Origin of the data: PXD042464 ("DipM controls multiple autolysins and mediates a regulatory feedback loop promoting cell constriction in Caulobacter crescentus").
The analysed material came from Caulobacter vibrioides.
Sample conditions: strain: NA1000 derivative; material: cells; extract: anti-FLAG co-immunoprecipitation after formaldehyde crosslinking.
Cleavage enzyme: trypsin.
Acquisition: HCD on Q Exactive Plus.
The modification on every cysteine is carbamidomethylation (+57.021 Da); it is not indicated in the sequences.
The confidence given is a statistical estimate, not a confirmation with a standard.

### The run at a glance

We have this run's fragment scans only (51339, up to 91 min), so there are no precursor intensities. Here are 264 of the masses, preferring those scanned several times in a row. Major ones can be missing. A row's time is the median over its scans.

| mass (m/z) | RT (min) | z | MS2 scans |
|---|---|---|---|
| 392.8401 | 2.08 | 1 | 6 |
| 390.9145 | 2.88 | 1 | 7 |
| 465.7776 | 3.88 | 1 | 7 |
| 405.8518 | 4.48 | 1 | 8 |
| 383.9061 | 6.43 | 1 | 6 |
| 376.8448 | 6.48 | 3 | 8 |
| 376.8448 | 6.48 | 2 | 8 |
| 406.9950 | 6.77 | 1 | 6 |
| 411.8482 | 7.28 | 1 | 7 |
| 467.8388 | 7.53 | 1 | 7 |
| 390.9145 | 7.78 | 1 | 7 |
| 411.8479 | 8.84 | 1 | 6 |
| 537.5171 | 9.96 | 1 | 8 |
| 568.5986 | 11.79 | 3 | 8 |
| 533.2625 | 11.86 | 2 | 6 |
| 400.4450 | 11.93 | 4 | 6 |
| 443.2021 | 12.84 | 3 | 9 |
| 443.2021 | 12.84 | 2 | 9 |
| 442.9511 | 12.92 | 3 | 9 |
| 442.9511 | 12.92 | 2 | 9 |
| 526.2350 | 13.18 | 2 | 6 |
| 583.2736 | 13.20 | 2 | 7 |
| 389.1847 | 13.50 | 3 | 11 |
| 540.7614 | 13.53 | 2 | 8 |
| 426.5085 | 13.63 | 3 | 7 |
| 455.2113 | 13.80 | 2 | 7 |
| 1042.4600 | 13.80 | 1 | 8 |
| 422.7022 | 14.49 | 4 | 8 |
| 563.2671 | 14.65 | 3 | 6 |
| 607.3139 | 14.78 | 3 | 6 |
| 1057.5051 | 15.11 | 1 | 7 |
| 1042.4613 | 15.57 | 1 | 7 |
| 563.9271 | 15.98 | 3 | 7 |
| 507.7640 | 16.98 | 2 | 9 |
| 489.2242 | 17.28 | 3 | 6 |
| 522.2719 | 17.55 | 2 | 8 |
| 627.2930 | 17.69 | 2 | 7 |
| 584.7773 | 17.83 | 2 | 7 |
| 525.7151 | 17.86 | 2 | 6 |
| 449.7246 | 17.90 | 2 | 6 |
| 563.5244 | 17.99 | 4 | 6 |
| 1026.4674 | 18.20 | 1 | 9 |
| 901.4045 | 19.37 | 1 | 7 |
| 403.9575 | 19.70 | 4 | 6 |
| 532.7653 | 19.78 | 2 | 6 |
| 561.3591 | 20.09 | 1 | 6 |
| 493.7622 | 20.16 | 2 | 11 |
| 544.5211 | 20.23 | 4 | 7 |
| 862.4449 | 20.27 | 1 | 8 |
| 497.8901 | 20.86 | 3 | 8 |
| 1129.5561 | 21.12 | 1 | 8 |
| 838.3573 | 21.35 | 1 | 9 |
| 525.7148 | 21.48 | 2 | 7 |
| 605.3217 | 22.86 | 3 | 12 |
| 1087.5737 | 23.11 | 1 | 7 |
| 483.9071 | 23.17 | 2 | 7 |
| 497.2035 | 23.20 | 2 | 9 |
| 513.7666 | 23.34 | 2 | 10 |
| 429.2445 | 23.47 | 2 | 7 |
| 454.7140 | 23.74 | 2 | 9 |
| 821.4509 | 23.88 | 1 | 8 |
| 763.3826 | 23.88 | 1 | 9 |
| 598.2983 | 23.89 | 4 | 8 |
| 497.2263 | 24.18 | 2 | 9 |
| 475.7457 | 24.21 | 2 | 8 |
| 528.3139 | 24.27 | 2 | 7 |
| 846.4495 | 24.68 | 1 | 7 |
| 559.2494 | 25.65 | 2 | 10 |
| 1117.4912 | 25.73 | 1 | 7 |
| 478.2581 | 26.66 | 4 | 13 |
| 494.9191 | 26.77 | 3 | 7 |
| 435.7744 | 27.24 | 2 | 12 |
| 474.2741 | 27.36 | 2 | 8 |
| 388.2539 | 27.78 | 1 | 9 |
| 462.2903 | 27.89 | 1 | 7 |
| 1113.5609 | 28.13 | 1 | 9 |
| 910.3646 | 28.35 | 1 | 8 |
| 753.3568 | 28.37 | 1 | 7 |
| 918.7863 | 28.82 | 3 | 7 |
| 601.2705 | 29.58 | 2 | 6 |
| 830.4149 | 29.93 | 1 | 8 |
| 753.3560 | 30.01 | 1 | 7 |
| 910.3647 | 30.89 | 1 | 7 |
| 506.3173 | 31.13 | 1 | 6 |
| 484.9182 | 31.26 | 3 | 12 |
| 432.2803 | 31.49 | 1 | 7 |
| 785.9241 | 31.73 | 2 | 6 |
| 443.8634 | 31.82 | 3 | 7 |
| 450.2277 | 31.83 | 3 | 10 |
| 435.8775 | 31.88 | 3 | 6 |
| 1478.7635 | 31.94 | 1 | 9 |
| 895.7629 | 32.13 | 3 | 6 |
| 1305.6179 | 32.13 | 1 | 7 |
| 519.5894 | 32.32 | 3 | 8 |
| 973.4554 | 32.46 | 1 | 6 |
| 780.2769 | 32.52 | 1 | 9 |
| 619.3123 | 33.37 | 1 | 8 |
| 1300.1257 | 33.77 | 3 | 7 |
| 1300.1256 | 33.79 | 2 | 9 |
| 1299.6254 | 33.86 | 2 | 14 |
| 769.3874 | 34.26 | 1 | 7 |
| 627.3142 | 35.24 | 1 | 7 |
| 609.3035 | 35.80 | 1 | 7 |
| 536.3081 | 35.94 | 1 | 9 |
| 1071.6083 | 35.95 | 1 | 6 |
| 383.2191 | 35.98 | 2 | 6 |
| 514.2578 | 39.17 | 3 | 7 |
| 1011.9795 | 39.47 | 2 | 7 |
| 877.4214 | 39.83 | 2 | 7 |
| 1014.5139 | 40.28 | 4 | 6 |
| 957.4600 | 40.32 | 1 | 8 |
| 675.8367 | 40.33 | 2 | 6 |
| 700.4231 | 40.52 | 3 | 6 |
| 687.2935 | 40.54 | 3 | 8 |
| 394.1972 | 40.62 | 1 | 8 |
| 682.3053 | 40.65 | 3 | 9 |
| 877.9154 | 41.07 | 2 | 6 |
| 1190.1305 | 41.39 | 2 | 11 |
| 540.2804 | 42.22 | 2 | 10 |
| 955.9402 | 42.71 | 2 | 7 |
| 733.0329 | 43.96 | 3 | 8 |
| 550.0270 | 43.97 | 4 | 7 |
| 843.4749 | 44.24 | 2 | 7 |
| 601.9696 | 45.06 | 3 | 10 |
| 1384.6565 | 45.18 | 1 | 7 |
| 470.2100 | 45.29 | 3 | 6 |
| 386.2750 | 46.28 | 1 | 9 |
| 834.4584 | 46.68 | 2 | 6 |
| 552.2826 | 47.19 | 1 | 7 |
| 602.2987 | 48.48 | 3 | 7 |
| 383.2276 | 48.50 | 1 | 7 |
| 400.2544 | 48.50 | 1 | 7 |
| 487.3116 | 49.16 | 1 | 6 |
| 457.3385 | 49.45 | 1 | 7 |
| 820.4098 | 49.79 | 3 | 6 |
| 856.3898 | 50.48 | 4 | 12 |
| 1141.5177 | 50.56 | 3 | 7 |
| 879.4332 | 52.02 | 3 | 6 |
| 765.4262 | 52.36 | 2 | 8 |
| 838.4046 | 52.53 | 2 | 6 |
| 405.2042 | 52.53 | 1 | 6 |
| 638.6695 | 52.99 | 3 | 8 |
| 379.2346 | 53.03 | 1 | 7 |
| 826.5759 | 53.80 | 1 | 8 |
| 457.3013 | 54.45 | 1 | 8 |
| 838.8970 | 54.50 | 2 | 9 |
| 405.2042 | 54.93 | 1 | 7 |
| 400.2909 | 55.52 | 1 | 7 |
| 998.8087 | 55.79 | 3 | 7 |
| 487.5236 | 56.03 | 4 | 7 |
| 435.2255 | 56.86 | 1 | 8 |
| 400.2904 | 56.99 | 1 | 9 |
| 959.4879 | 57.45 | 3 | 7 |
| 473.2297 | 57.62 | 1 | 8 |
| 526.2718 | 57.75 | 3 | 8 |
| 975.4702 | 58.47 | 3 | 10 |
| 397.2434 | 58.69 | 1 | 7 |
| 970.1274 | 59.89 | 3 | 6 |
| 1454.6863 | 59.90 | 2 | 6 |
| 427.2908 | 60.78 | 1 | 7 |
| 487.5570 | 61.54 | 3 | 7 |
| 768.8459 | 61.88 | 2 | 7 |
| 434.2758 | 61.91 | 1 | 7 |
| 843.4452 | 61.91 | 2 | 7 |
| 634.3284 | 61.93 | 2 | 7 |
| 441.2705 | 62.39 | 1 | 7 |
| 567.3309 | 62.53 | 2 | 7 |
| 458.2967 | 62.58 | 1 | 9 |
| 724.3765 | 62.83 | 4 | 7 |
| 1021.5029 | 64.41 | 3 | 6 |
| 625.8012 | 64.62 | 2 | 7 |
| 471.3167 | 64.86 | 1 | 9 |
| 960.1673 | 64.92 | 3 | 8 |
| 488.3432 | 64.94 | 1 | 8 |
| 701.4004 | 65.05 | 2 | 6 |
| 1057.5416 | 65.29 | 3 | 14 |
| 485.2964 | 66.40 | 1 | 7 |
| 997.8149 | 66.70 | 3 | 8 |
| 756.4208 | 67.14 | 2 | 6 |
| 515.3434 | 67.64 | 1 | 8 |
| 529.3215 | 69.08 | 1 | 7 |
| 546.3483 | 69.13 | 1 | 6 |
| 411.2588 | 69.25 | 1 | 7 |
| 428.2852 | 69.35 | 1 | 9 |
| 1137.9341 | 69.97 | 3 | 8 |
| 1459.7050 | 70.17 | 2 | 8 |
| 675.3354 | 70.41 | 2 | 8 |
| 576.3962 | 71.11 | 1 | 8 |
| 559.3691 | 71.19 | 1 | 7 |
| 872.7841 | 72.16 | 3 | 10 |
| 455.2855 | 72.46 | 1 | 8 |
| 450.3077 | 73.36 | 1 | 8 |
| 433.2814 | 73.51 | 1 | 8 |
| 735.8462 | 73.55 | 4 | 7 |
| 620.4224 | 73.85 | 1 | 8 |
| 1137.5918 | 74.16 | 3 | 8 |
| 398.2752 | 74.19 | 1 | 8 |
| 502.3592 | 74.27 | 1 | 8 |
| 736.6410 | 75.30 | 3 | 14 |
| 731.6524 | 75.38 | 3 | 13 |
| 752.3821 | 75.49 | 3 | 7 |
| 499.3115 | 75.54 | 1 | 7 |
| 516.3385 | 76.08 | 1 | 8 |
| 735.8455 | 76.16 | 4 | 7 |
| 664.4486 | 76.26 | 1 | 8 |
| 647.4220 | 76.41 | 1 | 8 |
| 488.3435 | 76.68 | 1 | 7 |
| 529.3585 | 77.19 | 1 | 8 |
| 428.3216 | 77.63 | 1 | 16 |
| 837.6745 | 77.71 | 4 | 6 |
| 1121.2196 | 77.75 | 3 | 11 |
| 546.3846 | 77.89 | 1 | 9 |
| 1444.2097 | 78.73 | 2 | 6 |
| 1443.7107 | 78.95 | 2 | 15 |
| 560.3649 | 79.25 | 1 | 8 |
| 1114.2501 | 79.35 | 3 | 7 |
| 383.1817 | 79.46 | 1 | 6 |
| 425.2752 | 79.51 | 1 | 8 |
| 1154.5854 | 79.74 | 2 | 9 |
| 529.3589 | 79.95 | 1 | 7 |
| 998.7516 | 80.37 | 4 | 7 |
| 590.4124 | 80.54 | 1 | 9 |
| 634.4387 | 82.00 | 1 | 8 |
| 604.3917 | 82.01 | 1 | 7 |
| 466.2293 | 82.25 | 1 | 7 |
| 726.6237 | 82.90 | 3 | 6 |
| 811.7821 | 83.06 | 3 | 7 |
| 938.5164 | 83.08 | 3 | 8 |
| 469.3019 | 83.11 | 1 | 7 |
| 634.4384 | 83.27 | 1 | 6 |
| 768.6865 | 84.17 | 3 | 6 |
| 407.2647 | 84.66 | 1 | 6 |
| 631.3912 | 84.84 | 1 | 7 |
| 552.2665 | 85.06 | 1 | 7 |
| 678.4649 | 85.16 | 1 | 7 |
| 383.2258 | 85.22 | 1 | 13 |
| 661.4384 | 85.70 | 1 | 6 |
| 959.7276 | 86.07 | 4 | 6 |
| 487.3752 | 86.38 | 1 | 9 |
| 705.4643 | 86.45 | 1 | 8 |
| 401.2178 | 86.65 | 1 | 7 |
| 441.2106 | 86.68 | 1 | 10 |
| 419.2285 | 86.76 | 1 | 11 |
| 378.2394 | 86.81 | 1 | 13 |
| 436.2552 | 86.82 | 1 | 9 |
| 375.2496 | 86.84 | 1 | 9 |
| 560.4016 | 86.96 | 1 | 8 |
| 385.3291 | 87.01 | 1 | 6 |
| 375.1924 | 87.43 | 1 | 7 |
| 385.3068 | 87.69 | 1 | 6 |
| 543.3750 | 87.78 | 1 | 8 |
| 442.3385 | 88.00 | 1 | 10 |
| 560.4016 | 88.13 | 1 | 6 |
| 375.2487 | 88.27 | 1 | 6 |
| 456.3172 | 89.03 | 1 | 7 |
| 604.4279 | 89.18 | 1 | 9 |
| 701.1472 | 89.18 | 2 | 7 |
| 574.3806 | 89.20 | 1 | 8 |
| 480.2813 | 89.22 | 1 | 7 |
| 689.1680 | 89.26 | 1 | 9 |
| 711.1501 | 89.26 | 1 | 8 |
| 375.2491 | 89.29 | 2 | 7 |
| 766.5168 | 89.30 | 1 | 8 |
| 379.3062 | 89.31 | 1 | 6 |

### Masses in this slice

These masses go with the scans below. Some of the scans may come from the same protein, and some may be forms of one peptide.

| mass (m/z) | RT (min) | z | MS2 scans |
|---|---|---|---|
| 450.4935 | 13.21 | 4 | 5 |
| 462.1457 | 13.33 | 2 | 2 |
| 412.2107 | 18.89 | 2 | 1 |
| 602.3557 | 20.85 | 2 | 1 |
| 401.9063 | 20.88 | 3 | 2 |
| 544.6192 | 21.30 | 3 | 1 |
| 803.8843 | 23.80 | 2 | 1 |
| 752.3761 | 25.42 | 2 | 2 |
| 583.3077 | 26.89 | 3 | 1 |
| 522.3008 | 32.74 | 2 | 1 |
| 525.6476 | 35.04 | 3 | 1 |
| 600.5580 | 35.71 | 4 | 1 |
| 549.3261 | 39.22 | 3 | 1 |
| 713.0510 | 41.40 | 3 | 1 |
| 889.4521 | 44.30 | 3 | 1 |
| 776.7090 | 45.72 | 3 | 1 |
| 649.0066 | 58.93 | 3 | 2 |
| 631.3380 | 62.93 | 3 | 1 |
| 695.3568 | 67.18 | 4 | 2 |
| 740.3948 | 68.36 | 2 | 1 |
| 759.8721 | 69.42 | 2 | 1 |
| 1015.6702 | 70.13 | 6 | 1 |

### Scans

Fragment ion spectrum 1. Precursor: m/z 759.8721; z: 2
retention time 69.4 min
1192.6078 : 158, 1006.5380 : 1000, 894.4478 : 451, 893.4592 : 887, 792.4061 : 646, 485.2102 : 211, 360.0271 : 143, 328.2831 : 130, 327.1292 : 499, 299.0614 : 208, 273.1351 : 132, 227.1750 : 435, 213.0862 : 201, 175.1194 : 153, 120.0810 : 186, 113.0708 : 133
Likeliest peptide: DPNWITPLFMER [secure, 99%]
From: Bacterial ceramide synthase (bcerS, A0A0H3C8X0)
Marked peaks: y8 at 1006.5380 | y7 at 893.4592 | y6 at 792.4061 | b3 at 327.1292 | b2 at 213.0862 | imm F at 120.0810 | y9 at 1192.6078 | y1 at 175.1194

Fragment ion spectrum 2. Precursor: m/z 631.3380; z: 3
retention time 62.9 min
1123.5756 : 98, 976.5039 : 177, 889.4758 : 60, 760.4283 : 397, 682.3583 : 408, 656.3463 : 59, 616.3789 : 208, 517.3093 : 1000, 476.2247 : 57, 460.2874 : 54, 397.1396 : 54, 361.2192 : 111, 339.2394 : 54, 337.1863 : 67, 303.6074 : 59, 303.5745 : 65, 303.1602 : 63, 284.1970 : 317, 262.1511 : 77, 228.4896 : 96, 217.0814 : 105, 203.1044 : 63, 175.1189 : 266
Likeliest peptide: IGIMPGSIFSEGSVGVVSR [secure, 99%]
From: Succinate--CoA ligase [ADP-forming] subunit alpha (sucD, A0A0H3C3C4)
Marked peaks: y5 at 517.3093 | y8 at 760.4283 | b3 at 284.1970 | y1 at 175.1189 | y6 at 616.3789 | y10 at 976.5039 | y3 at 361.2192 | int(SE) at 217.0814 | y11 at 1123.5756 | y2 at 262.1511 | y9 at 889.4758 | b7 at 656.3463 | y4 at 460.2874

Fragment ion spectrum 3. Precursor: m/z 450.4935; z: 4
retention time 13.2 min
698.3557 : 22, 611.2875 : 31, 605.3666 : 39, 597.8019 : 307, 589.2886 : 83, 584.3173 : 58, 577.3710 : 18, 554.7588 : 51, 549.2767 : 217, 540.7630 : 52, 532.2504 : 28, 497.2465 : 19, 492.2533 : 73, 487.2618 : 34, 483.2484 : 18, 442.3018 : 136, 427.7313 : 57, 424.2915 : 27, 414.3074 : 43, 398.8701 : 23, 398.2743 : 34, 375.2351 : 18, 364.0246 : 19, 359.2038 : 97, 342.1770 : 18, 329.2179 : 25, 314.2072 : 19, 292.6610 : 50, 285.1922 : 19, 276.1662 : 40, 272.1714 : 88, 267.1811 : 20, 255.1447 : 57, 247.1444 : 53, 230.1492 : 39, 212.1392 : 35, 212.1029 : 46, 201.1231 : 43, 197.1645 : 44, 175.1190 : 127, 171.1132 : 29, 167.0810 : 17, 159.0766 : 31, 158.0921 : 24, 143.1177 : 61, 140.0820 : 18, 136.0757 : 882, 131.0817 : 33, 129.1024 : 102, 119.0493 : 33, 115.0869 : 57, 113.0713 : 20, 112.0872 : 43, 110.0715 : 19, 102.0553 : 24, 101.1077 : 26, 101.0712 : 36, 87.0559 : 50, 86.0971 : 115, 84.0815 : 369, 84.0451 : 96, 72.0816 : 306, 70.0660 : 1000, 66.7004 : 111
Likeliest peptide: KTVIYPNERNPQSPR [secure, 99%]
From: NADH-quinone oxidoreductase subunit I (nuoI, Q9A6Y4)
Marked peaks: imm P at 70.0660 | imm Y at 136.0757 | imm K-NH3 at 84.0815 | y10 2+ at 597.8019 | imm V at 72.0816 | y9 2+ at 549.2767 | b4 at 442.3018 | y1 at 175.1190 | imm L/I at 86.0971 | y3 at 359.2038 | imm E-H2O at 84.0451 | y2 at 272.1714 | y10-NH3 2+ at 589.2886 | y8 2+ at 492.2533 | y5 at 584.3173 | y2-NH3 at 255.1447 | y7 2+ at 427.7313 | y9-NH3 2+ at 540.7630 | imm N at 87.0559 | y5 2+ at 292.6610 | int(PN) at 212.1029 | a4 at 414.3074 | imm R-NH3 at 112.0872 | int(TV) at 201.1231 | b2 at 230.1492 | b5 at 605.3666 | imm Q at 101.0712 | b2-H2O at 212.1392 | y4 at 487.2618 | int(PNERN) at 611.2875 | b4-H2O at 424.2915 | a1 at 101.1077 | b3 at 329.2179 | imm E at 102.0553 | y1-NH3 at 158.0921 | y10 3+ at 398.8701 | y6 at 698.3557 | int(PNER) at 497.2465 | int(TVI) at 314.2072 | y3-NH3 at 342.1770 | a5 at 577.3710 | y8-H2O 2+ at 483.2484

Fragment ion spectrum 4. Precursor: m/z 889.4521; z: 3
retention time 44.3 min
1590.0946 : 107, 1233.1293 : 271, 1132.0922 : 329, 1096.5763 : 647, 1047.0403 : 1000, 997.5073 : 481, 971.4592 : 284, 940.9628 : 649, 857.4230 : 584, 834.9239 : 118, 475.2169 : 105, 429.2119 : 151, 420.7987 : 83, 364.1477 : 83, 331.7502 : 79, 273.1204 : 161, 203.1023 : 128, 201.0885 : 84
Likeliest peptide: TTSNAVVLPDRLEDIANPNSQAANR [probable, 90%]
From: Uncharacterized protein (CCNA_01084, A0A0H3C8L3)
Marked peaks: y19 2+ at 1047.0403 | y17 2+ at 940.9628 | y20 2+ at 1096.5763 | y8 at 857.4230 | y18 2+ at 997.5073 | y21 2+ at 1132.0922 | y9 at 971.4592 | int(SNA) at 273.1204 | y8 2+ at 429.2119 | b2 at 203.1023 | y15 2+ at 834.9239 | b5 at 475.2169

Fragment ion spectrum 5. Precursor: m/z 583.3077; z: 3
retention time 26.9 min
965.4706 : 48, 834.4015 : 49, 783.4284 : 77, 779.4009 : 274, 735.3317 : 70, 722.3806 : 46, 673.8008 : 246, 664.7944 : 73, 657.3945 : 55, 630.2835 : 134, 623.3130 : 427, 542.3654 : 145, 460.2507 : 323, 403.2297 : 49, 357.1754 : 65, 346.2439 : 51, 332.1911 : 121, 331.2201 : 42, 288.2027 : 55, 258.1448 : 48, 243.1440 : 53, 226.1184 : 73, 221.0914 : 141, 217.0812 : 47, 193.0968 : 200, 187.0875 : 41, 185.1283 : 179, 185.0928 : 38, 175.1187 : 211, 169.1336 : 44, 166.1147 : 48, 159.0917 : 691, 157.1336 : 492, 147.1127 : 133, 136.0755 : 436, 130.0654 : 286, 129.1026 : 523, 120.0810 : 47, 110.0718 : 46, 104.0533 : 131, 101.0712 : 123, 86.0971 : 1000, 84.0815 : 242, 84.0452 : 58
Likeliest peptide: AINKPSATWGVYGAGQK [secure, 99%]
From: CBM-cenC domain-containing protein (CCNA_01604, A0A0H3C9V4)
Marked peaks: imm L/I at 86.0971 | imm W at 159.0917 | y1-H2O at 129.1026 | a2 at 157.1336 | imm Y at 136.0755 | y6 at 623.3130 | y5 at 460.2507 | y8 at 779.4009 | imm K-NH3 at 84.0815 | int(YG-CO) at 193.0968 | b2 at 185.1283 | int(YG) at 221.0914 | y1 at 147.1127 | imm Q at 101.0712 | y3 at 332.1911 | b8 at 783.4284 | int(PSAT) at 357.1754 | imm Q-NH3 at 84.0452 | int(NK) at 243.1440 | y4 at 403.2297 | y2-NH3 at 258.1448 | y9 at 965.4706 | y7 at 722.3806 | int(PS) at 185.0928

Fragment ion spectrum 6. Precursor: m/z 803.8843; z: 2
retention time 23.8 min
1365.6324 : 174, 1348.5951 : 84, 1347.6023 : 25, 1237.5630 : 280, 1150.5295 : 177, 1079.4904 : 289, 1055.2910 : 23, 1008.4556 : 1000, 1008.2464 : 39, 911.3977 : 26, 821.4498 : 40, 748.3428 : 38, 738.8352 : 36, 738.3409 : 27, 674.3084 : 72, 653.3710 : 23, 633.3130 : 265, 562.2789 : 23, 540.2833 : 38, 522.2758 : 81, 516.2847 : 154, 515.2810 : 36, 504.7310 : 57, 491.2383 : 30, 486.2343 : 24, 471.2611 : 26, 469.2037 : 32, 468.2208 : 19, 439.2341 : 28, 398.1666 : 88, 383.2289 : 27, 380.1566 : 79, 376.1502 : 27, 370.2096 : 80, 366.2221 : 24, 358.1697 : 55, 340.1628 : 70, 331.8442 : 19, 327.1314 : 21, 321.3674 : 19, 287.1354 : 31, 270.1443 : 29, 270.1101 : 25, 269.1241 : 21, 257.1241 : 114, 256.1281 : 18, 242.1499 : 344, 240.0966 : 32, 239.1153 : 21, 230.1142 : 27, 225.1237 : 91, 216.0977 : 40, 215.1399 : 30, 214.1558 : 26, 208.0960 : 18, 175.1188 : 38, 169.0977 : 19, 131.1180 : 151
Likeliest peptide: IQQSAAPYDAAMQGR [secure, 99%]
From: CBM-cenC domain-containing protein (CCNA_01604, A0A0H3C9V4)
Marked peaks: y9 at 1008.4556 | b2 at 242.1499 | y10 at 1079.4904 | y12 at 1237.5630 | y6 at 633.3130 | y11 at 1150.5295 | y13 at 1365.6324 | int(QQ) at 257.1241 | b2-NH3 at 225.1237 | y13-NH3 at 1348.5951 | b3 at 370.2096 | y13-H2O 2+ at 674.3084 | y9 2+ at 504.7310 | int(QSAA) at 358.1697 | int(QS) at 216.0977 | y1 at 175.1188 | y7 at 748.3428 | y14-NH3 2+ at 738.8352 | int(QSA) at 287.1354 | y4 at 491.2383 | b4-H2O at 439.2341 | int(SAA) at 230.1142 | int(PYD) at 376.1502 | y14-H2O 2+ at 738.3409 | y8 at 911.3977 | a2 at 214.1558 | y13-H2O at 1347.6023 | y5 at 562.2789 | int(QSA-H2O) at 269.1241 | int(AP) at 169.0977

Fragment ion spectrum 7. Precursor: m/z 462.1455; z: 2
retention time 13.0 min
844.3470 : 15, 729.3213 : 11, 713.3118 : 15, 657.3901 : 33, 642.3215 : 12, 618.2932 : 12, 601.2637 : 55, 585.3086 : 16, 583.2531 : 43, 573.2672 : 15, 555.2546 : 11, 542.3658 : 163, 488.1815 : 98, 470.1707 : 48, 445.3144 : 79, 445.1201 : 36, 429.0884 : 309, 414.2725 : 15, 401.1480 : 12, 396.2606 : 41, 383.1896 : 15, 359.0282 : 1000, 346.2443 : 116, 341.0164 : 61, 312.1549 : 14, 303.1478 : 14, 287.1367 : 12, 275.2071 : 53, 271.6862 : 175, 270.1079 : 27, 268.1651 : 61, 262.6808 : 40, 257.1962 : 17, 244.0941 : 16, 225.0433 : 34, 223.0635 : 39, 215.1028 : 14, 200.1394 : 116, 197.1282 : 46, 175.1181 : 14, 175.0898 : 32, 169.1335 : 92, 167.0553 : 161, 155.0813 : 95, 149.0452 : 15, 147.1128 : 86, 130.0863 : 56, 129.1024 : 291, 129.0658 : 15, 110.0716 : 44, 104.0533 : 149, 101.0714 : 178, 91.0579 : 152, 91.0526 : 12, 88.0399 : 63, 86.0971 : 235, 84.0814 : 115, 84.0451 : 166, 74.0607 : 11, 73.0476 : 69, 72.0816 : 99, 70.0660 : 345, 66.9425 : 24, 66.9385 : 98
Likeliest peptide: none found

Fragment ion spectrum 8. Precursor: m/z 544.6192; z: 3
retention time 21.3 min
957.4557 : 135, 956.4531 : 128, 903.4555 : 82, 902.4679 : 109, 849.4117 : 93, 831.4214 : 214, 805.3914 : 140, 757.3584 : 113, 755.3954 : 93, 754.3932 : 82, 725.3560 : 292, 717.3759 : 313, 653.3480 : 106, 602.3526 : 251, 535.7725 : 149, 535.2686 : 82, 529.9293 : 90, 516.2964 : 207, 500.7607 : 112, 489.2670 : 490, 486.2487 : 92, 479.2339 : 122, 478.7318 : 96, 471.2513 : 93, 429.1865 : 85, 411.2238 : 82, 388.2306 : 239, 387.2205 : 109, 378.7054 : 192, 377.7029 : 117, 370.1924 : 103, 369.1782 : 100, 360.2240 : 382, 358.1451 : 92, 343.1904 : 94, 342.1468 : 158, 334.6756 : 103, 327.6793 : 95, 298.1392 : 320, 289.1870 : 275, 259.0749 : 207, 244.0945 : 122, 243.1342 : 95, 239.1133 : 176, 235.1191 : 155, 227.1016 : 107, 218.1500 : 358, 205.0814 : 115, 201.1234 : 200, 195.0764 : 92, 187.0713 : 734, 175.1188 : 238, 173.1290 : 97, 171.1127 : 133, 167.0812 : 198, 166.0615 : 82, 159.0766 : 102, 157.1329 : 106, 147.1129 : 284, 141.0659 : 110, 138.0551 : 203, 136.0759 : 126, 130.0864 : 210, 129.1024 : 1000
Likeliest peptide: KMKDLNANDLEAAAK [secure, 99%]
From: Large ribosomal subunit protein uL11 (rplK, B8H0P4)
Marked peaks: y1-H2O at 129.1024 | y5 at 489.2670 | y4 at 360.2240 | y2 at 218.1500 | y7 at 717.3759 | y1 at 147.1129 | y3 at 289.1870 | y6 at 602.3526 | y8 at 831.4214 | y1-NH3 at 130.0864 | y2-NH3 at 201.1234 | b4-H2O 2+ at 243.1342 | y5-H2O at 471.2513

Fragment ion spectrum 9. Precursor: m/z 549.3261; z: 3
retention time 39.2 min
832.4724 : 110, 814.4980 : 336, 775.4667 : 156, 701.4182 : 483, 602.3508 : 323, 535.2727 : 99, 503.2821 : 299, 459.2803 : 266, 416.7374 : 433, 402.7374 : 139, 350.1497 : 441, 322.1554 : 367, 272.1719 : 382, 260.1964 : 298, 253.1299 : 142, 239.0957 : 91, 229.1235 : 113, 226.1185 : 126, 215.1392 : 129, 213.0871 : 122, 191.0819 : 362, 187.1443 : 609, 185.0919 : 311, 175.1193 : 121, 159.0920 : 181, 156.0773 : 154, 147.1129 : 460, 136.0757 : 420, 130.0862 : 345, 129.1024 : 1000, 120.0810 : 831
Likeliest peptide: PDKQLLHIVVGGELK [secure, 99%]
From: Inositol monophosphatase (CCNA_00309, A0A0H3C6H7)
Marked peaks: y1-H2O at 129.1024 | y7 at 701.4182 | y1 at 147.1129 | b7 2+ at 416.7374 | y1-NH3 at 130.0862 | y8 at 814.4980 | y6 at 602.3508 | a2 at 185.0919 | y5 at 503.2821 | y2 at 260.1964 | b4-H2O 2+ at 226.1185 | b2 at 213.0871 | b7 at 832.4724

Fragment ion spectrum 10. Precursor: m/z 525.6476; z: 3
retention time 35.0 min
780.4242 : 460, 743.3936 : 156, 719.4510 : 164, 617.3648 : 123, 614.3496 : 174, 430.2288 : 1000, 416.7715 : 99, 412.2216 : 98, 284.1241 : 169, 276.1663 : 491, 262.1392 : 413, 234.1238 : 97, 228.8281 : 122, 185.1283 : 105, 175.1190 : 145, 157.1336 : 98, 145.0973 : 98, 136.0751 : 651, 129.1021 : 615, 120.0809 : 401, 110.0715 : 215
Likeliest peptide: LKLHGVALEALPADK [probable, 90%]
From: Peptidase, M14 family (CCNA_00313, A0A0H3C5L8)
Marked peaks: y4 at 430.2288 | y1-H2O at 129.1021 | y2 at 262.1392 | imm H at 110.0715 | y6 at 614.3496 | int(PAD) at 284.1241 | b7 at 719.4510 | y7 at 743.3936 | b8 2+ at 416.7715 | y4-H2O at 412.2216

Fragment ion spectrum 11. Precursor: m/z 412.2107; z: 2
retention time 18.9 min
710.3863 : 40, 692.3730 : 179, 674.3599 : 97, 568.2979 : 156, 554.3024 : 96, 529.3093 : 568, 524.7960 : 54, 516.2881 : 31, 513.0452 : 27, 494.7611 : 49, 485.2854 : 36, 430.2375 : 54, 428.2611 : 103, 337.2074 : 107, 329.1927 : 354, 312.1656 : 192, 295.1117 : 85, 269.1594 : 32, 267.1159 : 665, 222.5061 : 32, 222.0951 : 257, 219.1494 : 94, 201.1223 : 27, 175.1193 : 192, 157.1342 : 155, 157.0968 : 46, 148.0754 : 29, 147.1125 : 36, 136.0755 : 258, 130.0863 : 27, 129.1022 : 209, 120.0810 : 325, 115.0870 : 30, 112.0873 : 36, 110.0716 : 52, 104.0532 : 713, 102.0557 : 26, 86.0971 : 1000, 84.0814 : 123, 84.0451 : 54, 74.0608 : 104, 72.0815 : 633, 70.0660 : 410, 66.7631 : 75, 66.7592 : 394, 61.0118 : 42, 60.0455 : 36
Likeliest peptide: MYTVPGR [secure, 99%]
From: CBM-cenC domain-containing protein (CCNA_01604, A0A0H3C9V4)
Marked peaks: imm M at 104.0532 | a2 at 267.1159 | imm V at 72.0815 | y5 at 529.3093 | imm P at 70.0660 | y3 at 329.1927 | imm Y at 136.0755 | y1 at 175.1193 | y3-NH3 at 312.1656 | y6 at 692.3730 | imm T at 74.0608 | y4 at 428.2611 | y6-H2O at 674.3599 | b2 at 295.1117 | imm R-NH3 at 112.0873 | int(TV) at 201.1223

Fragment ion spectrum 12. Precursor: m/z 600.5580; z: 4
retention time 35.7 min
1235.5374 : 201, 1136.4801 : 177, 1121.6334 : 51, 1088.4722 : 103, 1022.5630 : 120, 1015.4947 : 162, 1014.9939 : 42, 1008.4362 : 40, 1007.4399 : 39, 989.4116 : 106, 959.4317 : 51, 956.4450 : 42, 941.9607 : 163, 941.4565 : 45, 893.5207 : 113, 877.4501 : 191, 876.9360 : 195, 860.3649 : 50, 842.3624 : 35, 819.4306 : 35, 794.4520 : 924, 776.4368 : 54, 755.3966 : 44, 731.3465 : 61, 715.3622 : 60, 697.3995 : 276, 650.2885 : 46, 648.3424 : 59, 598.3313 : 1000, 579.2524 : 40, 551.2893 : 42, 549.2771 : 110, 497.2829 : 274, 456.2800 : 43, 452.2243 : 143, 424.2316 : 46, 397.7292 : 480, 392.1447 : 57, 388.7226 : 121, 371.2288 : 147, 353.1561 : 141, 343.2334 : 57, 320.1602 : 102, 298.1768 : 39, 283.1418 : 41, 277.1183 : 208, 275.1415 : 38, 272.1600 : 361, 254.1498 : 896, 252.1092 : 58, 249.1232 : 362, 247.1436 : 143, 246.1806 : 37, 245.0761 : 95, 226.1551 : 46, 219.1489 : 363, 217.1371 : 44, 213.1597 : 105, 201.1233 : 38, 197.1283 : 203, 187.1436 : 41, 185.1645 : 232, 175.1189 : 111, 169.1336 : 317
Likeliest peptide: GTIVFEDEDGSKVEVPVTGGHVK [secure, 99%]
From: Lysine--tRNA ligase (lysS, B8GXH3)
Marked peaks: y6 at 598.3313 | y8 at 794.4520 | b3-H2O at 254.1498 | y8 2+ at 397.7292 | int(VF-CO) at 219.1489 | int(FE-CO) at 249.1232 | b3 at 272.1600 | int(VP-CO) at 169.1336 | y7 at 697.3995 | y5 at 497.2829 | int(IV-CO) at 185.1645 | int(FE) at 277.1183 | int(VP) at 197.1283 | y17 2+ at 876.9360 | b4 at 371.2288 | int(VF) at 247.1436 | int(TGGH) at 353.1561 | y8-H2O 2+ at 388.7226 | y10 at 1022.5630 | y9 at 893.5207 | int(PVTGGH) at 549.2771 | int(IV) at 213.1597 | int(ED) at 245.0761 | int(GGH) at 252.1092 | int(FED) at 392.1447 | a4 at 343.2334 | y8-H2O at 776.4368 | y11 at 1121.6334 | y18 2+ at 941.4565 | int(KVEV) at 456.2800 | y19 2+ at 1014.9939 | int(PVT) at 298.1768 | int(VT) at 201.1233 | y2 at 246.1806 | y16 2+ at 819.4306

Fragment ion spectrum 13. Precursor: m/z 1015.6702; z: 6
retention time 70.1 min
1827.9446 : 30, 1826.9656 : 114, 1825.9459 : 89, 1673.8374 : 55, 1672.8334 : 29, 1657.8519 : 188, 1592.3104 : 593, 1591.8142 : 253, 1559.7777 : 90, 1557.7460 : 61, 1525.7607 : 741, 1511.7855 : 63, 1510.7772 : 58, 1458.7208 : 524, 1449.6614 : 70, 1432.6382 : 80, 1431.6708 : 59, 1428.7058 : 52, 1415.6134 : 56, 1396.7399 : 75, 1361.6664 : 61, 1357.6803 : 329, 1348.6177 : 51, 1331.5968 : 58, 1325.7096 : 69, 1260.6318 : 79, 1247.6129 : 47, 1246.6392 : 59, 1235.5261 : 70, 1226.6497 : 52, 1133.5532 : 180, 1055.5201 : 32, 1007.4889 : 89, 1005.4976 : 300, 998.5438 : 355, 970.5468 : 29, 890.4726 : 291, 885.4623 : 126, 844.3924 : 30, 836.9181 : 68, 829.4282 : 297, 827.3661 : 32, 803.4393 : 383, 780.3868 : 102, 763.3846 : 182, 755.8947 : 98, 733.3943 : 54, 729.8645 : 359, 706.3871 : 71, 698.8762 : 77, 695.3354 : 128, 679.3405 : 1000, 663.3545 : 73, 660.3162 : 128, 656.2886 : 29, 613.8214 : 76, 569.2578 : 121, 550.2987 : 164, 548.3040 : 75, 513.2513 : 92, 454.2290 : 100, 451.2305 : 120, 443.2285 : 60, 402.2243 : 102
Likeliest peptide: none found

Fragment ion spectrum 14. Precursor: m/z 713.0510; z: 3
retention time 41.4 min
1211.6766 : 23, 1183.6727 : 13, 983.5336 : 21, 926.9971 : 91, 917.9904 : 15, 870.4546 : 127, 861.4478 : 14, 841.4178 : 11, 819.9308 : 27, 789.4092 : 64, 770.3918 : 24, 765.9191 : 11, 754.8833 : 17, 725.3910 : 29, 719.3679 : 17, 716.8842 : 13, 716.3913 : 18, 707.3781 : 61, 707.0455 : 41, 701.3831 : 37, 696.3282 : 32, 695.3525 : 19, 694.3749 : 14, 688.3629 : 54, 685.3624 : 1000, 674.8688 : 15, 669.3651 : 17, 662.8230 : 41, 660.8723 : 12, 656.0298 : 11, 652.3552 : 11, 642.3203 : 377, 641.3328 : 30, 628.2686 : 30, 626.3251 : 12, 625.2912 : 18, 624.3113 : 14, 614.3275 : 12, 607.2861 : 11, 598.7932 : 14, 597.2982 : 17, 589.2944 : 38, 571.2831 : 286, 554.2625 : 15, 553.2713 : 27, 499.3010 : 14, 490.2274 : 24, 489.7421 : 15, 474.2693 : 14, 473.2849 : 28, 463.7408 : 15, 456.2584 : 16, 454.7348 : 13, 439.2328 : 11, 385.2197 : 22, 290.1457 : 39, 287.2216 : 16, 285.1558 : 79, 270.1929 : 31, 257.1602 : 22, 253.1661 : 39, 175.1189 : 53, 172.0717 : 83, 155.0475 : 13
Likeliest peptide: GNLLTVLRGEGTHTVVAEDR [secure, 99%]
From: Uridylate kinase (pyrH, Q9A705)
Marked peaks: y5-H2O at 571.2831 | y16 2+ at 870.4546 | y17 2+ at 926.9971 | b2 at 172.0717 | b3 at 285.1558 | y7 at 789.4092 | precursor-NH3 3+ at 707.3781 | y6 at 688.3629 | y1 at 175.1189 | precursor-H2O 3+ at 707.0455 | y2 at 290.1457 | y5 at 589.2944 | b14 2+ at 725.3910 | y15 2+ at 819.9308 | y4 at 490.2274 | y14 2+ at 770.3918 | b12 at 1211.6766 | a3 at 257.1602 | y18 2+ at 983.5336 | b14-H2O 2+ at 716.3913 | int(LRGE) at 456.2584 | y17-H2O 2+ at 917.9904 | y8 2+ at 463.7408 | b13 2+ at 674.8688 | y16-H2O 2+ at 861.4478 | b2-NH3 at 155.0475 | y8-H2O 2+ at 454.7348 | b14-NH3 2+ at 716.8842 | a12 at 1183.6727 | y18 3+ at 656.0298 | b15-H2O 2+ at 765.9191 | int(THTV) at 439.2328

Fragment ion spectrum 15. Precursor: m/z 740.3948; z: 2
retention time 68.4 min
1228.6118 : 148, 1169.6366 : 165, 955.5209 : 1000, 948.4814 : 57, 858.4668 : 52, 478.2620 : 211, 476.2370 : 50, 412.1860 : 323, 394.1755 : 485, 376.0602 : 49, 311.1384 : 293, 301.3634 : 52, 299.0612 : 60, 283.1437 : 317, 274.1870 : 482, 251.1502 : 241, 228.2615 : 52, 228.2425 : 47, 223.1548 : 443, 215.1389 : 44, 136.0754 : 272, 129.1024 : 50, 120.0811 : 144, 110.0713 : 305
Likeliest peptide: YFTLPGADLLDVR [probable, 90%]
From: Uncharacterized protein (CCNA_01084, A0A0H3C8L3)
Marked peaks: y9 at 955.5209 | b3-H2O at 394.1755 | y2 at 274.1870 | b3 at 412.1860 | a2 at 283.1437 | b2 at 311.1384 | imm Y at 136.0754 | y9 2+ at 478.2620 | imm F at 120.0811 | y8 at 858.4668 | int(TL) at 215.1389

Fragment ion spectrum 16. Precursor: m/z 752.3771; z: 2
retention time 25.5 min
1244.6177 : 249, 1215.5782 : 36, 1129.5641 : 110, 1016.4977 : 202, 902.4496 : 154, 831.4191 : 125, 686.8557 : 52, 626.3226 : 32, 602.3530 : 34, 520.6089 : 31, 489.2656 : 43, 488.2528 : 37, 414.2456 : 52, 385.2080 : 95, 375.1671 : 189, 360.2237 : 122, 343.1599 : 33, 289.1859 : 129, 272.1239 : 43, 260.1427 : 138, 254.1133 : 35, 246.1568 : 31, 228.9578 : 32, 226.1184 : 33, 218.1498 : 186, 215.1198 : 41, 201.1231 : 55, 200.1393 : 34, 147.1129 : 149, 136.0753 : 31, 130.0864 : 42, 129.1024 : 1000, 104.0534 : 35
Relative to scan 8, the neutral mass is about 128.10 Da lighter. Shared peaks include that scan's y1, y2, y3, y4, y5, y6 and y8.
Likeliest peptide: MKDLNANDLEAAAK [secure, 99%]
From: Large ribosomal subunit protein uL11 (rplK, B8H0P4)
Marked peaks: y1-H2O at 129.1024 | y12 at 1244.6177 | y10 at 1016.4977 | b3 at 375.1671 | y2 at 218.1498 | y9 at 902.4496 | y1 at 147.1129 | b2 at 260.1427 | y3 at 289.1859 | y8 at 831.4191 | y4 at 360.2237 | int(LEAA) at 385.2080 | y2-NH3 at 201.1231 | y13 2+ at 686.8557 | int(EAA) at 272.1239 | y5 at 489.2656 | y1-NH3 at 130.0864 | b4 at 488.2528 | b11 at 1215.5782 | int(EAA-H2O) at 254.1133 | imm M at 104.0534 | y6 at 602.3530 | y2-H2O at 200.1393 | int(DLN) at 343.1599

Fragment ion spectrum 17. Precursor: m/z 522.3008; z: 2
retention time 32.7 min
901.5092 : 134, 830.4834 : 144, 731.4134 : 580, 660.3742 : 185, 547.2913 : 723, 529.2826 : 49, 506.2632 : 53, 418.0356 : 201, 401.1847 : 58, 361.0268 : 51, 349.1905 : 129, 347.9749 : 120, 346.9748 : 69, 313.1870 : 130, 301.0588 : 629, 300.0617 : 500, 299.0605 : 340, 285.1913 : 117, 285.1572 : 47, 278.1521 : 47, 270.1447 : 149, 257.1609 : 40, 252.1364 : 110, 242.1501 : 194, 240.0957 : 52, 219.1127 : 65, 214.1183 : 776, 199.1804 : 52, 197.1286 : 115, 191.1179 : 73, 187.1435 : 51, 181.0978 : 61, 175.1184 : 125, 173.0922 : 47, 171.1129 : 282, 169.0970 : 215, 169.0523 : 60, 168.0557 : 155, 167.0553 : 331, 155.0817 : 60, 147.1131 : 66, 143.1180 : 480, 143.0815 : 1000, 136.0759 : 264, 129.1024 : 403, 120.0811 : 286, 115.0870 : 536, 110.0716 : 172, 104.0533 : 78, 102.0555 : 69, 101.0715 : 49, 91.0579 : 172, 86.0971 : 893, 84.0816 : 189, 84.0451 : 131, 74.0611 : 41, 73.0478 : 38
Likeliest peptide: AAAVALPTAMK [secure, 99%]
From: Pantothenate synthetase (panC, Q9A6C8)
Marked peaks: b2 at 143.0815 | imm L/I at 86.0971 | b3 at 214.1183 | y5 at 547.2913 | y7 at 731.4134 | a2 at 115.0870 | int(AV-CO) at 143.1180 | y1-H2O at 129.1024 | int(AV) at 171.1129 | int(AAV) at 242.1501 | imm K-NH3 at 84.0816 | y6 at 660.3742 | int(PTA) at 270.1447 | y8 at 830.4834 | y9 at 901.5092 | b4 at 313.1870 | y3 at 349.1905 | a4 at 285.1913 | int(PTA-H2O) at 252.1364 | imm M at 104.0533 | y1 at 147.1131 | int(TA-H2O) at 155.0817 | int(PTAM) at 401.1847 | y5-H2O at 529.2826 | y2 at 278.1521 | int(TA) at 173.0922 | imm T at 74.0611

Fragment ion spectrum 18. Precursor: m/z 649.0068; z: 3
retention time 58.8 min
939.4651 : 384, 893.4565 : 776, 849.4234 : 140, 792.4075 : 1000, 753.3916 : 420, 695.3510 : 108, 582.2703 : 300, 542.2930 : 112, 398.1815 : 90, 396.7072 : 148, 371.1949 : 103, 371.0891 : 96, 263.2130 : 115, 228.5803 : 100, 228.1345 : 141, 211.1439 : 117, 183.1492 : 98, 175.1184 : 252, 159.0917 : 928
Relative to scan 1, this peptide measures about 426.27 Da heavier. Shared peaks include scan 1's y1, y6 and y7. Shifted by that mass: scan 1's b3 to 753.3916 (b7 here).
Likeliest peptide: LNAKDPNWITPLFMER [secure, 99%]
From: Bacterial ceramide synthase (bcerS, A0A0H3C8X0)
Marked peaks: y6 at 792.4075 | imm W at 159.0917 | y7 at 893.4565 | b7 at 753.3916 | b8 at 939.4651 | y4 at 582.2703 | y1 at 175.1184 | y6 2+ at 396.7072 | b2 at 228.1345 | int(PL) at 211.1439 | b5 at 542.2930 | y5 at 695.3510 | int(PL-CO) at 183.1492 | int(PNW) at 398.1815

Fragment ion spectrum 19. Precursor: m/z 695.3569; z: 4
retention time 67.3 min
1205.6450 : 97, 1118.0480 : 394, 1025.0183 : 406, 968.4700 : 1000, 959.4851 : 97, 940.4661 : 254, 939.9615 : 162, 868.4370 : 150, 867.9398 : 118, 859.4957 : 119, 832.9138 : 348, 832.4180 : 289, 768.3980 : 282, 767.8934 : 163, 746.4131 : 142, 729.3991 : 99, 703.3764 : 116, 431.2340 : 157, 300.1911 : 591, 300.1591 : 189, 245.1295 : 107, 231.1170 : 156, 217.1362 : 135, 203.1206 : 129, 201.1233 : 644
Likeliest peptide: SIVMIGEIGGSAEEEAAQFLKDEAKR [secure, 99%]
From: Succinate--CoA ligase [ADP-forming] subunit alpha (sucD, A0A0H3C3C4)
Marked peaks: y18 2+ at 968.4700 | b2 at 201.1233 | b3 at 300.1911 | y19 2+ at 1025.0183 | y21 2+ at 1118.0480 | y14 2+ M+1 at 832.9138 | y14 2+ at 832.4180 | y13 2+ M+1 at 768.3980 | y17 2+ M+1 at 940.4661 | y13 2+ at 767.8934 | y17 2+ at 939.9615 | b4 at 431.2340 | int(VM) at 231.1170 | y15 2+ M+1 at 868.4370 | y6 at 746.4131 | int(MI-CO) at 217.1362 | int(VM-CO) at 203.1206 | y7 at 859.4957 | y15 2+ at 867.9398 | y12 2+ at 703.3764 | int(MI) at 245.1295 | y6-NH3 at 729.3991 | y10 at 1205.6450 | y18-H2O 2+ at 959.4851

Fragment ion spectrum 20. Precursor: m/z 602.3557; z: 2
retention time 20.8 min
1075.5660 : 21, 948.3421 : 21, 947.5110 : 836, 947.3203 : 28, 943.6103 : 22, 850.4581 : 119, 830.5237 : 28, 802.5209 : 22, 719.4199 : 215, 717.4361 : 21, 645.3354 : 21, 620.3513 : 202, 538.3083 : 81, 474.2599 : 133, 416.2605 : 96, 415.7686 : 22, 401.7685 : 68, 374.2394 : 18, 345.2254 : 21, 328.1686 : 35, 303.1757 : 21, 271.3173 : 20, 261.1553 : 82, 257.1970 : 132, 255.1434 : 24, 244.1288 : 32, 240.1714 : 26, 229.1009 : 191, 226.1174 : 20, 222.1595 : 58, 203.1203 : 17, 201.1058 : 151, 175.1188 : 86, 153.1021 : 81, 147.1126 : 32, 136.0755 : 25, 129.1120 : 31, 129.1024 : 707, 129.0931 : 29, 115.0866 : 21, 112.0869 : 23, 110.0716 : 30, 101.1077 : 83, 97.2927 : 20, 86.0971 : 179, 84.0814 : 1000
Likeliest peptide: KKPMVGFIAGR [secure, 99%]
From: Succinate--CoA ligase [ADP-forming] subunit alpha (sucD, A0A0H3C3C4)
Marked peaks: imm K-NH3 at 84.0814 | y9 at 947.5110 | y7 at 719.4199 | y6 at 620.3513 | int(PM) at 229.1009 | imm L/I at 86.0971 | int(PM-CO) at 201.1058 | y9 2+ at 474.2599 | b2 at 257.1970 | y8 at 850.4581 | y4 at 416.2605 | y1 at 175.1188 | a1 at 101.1077 | y10 2+ at 538.3083 | int(PMV) at 328.1686 | imm R at 129.1120 | b2-NH3 at 240.1714 | imm R-NH3 at 112.0869 | y3 at 303.1757

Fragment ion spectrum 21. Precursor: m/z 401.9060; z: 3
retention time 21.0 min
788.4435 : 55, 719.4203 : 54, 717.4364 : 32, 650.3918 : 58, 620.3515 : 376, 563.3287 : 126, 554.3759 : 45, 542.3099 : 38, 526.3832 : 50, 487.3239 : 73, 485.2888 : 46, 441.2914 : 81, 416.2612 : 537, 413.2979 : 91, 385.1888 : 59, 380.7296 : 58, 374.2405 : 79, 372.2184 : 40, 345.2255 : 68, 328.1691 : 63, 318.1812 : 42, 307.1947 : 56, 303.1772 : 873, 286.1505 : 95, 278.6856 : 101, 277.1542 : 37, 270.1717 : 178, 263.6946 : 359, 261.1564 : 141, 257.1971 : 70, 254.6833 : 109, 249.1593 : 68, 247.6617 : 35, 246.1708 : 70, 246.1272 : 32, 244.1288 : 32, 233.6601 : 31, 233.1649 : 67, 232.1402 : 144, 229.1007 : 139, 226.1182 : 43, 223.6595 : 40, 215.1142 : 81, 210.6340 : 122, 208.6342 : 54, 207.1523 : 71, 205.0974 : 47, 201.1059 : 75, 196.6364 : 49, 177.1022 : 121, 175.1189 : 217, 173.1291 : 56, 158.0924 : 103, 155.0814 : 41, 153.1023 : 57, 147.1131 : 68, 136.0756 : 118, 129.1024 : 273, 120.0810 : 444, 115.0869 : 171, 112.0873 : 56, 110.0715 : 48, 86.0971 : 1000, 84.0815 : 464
Same neutral mass as scan 20, at another charge and at about the same time. The peaks in common include that scan's b2, y1, y3, y4, y6 and y7.
Likeliest peptide: KKPMVGFIAGR [secure, 99%]
From: Succinate--CoA ligase [ADP-forming] subunit alpha (sucD, A0A0H3C3C4)
Marked peaks: imm L/I at 86.0971 | y3 at 303.1772 | y4 at 416.2612 | imm K-NH3 at 84.0815 | imm F at 120.0810 | y6 at 620.3515 | b2 2+ at 129.1024 | y1 at 175.1189 | y2 at 232.1402 | int(PM) at 229.1007 | y5 at 563.3287 | int(GF-CO) at 177.1022 | y1-NH3 at 158.0924 | y3-NH3 at 286.1505 | y2-NH3 at 215.1142 | int(PM-CO) at 201.1059 | b2 at 257.1971 | int(PMV) at 328.1691 | int(PMVG) at 385.1888 | imm R-NH3 at 112.0873 | b7 at 788.4435 | y7 at 719.4203 | y4 2+ at 208.6342 | int(GF) at 205.0974 | b4 at 485.2888 | int(GFI) at 318.1812

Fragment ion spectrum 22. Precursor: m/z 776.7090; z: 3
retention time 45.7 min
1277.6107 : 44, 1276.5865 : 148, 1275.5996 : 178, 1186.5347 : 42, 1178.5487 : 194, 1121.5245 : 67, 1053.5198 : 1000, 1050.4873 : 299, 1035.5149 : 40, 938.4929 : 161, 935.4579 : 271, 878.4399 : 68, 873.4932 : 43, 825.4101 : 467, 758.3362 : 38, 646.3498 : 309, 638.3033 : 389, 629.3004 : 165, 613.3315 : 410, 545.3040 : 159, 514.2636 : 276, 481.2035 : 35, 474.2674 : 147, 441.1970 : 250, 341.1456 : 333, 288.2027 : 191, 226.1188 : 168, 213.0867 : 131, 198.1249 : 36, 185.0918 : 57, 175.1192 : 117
Likeliest peptide: ERLDVPDLDPGADGTMTAGEIR [secure, 99%]
From: Ribonuclease T2 (CCNA_00030, A0A0H3C3L9)
Marked peaks: b9 at 1053.5198 | b7 at 825.4101 | b5 at 613.3315 | y13 2+ at 638.3033 | int(DPGA) at 341.1456 | y6 at 646.3498 | y10 at 1050.4873 | b4 at 514.2636 | y9 at 935.4579 | int(PDLD) at 441.1970 | y12 at 1178.5487 | y2 at 288.2027 | y13 at 1275.5996 | int(PGA) at 226.1188 | y13-H2O 2+ at 629.3004 | b8 at 938.4929 | y5 at 545.3040 | y4 at 474.2674 | int(PD) at 213.0867 | y1 at 175.1192 | y8 at 878.4399 | y11 at 1121.5245 | int(PD-CO) at 185.0918 | b9-H2O at 1035.5149

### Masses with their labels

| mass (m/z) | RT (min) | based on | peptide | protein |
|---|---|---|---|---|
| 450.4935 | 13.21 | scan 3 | KTVIYPNERNPQSPR | nuoI |
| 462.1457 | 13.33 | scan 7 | unlabelled | - |
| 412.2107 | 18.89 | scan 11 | MYTVPGR | CBM-cenC domain-containing protein (A0A0H3C9V4) |
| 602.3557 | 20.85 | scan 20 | KKPMVGFIAGR | sucD |
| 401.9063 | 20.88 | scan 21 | KKPMVGFIAGR | sucD |
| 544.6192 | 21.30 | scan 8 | KMKDLNANDLEAAAK | rplK |
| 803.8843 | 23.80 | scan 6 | IQQSAAPYDAAMQGR | CBM-cenC domain-containing protein (A0A0H3C9V4) |
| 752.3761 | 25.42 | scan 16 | MKDLNANDLEAAAK | rplK |
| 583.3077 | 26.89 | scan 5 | AINKPSATWGVYGAGQK | CBM-cenC domain-containing protein (A0A0H3C9V4) |
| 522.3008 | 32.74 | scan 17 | AAAVALPTAMK | panC |
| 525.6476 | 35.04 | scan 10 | LKLHGVALEALPADK | Peptidase, M14 family (A0A0H3C5L8) |
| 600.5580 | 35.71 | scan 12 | GTIVFEDEDGSKVEVPVTGGHVK | lysS |
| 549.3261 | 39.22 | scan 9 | PDKQLLHIVVGGELK | Inositol monophosphatase (A0A0H3C6H7) |
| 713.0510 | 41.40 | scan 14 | GNLLTVLRGEGTHTVVAEDR | pyrH |
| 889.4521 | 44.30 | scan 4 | TTSNAVVLPDRLEDIANPNSQAANR | Uncharacterized protein (A0A0H3C8L3) |
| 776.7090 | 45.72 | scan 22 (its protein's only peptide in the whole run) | ERLDVPDLDPGADGTMTAGEIR | Ribonuclease T2 (A0A0H3C3L9) (rests on one peptide) |
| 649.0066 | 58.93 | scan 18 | LNAKDPNWITPLFMER | bcerS |
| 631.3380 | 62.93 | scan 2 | IGIMPGSIFSEGSVGVVSR | sucD |
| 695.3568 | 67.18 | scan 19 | SIVMIGEIGGSAEEEAAQFLKDEAKR | sucD |
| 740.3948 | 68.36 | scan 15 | YFTLPGADLLDVR | Uncharacterized protein (A0A0H3C8L3) |
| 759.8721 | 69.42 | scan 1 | DPNWITPLFMER | bcerS |
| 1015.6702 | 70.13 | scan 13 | unlabelled | - |

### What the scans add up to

- Scans 1 and 18: 2 peptides of Bacterial ceramide synthase (bcerS, A0A0H3C8X0). These scans cover residues 31-46 of its 384 residues.
- Scans 2, 19, 20 and 21: 3 peptides of Succinate--CoA ligase [ADP-forming] subunit alpha (sucD, A0A0H3C3C4). These scans cover residues 135-153, 203-228 and 231-241 of its 294 residues.
- Scans 4 and 15: 2 peptides of Uncharacterized protein (CCNA_01084, A0A0H3C8L3). These scans cover residues 77-89 and 141-165 of its 411 residues.
- Scans 5, 6 and 11: 3 peptides of CBM-cenC domain-containing protein (CCNA_01604, A0A0H3C9V4). These scans cover residues 37-53, 123-137 and 146-152 of its 197 residues.
- Scans 8 and 16: 2 peptides of Large ribosomal subunit protein uL11 (rplK, B8H0P4). These scans cover residues 113-127 of its 143 residues.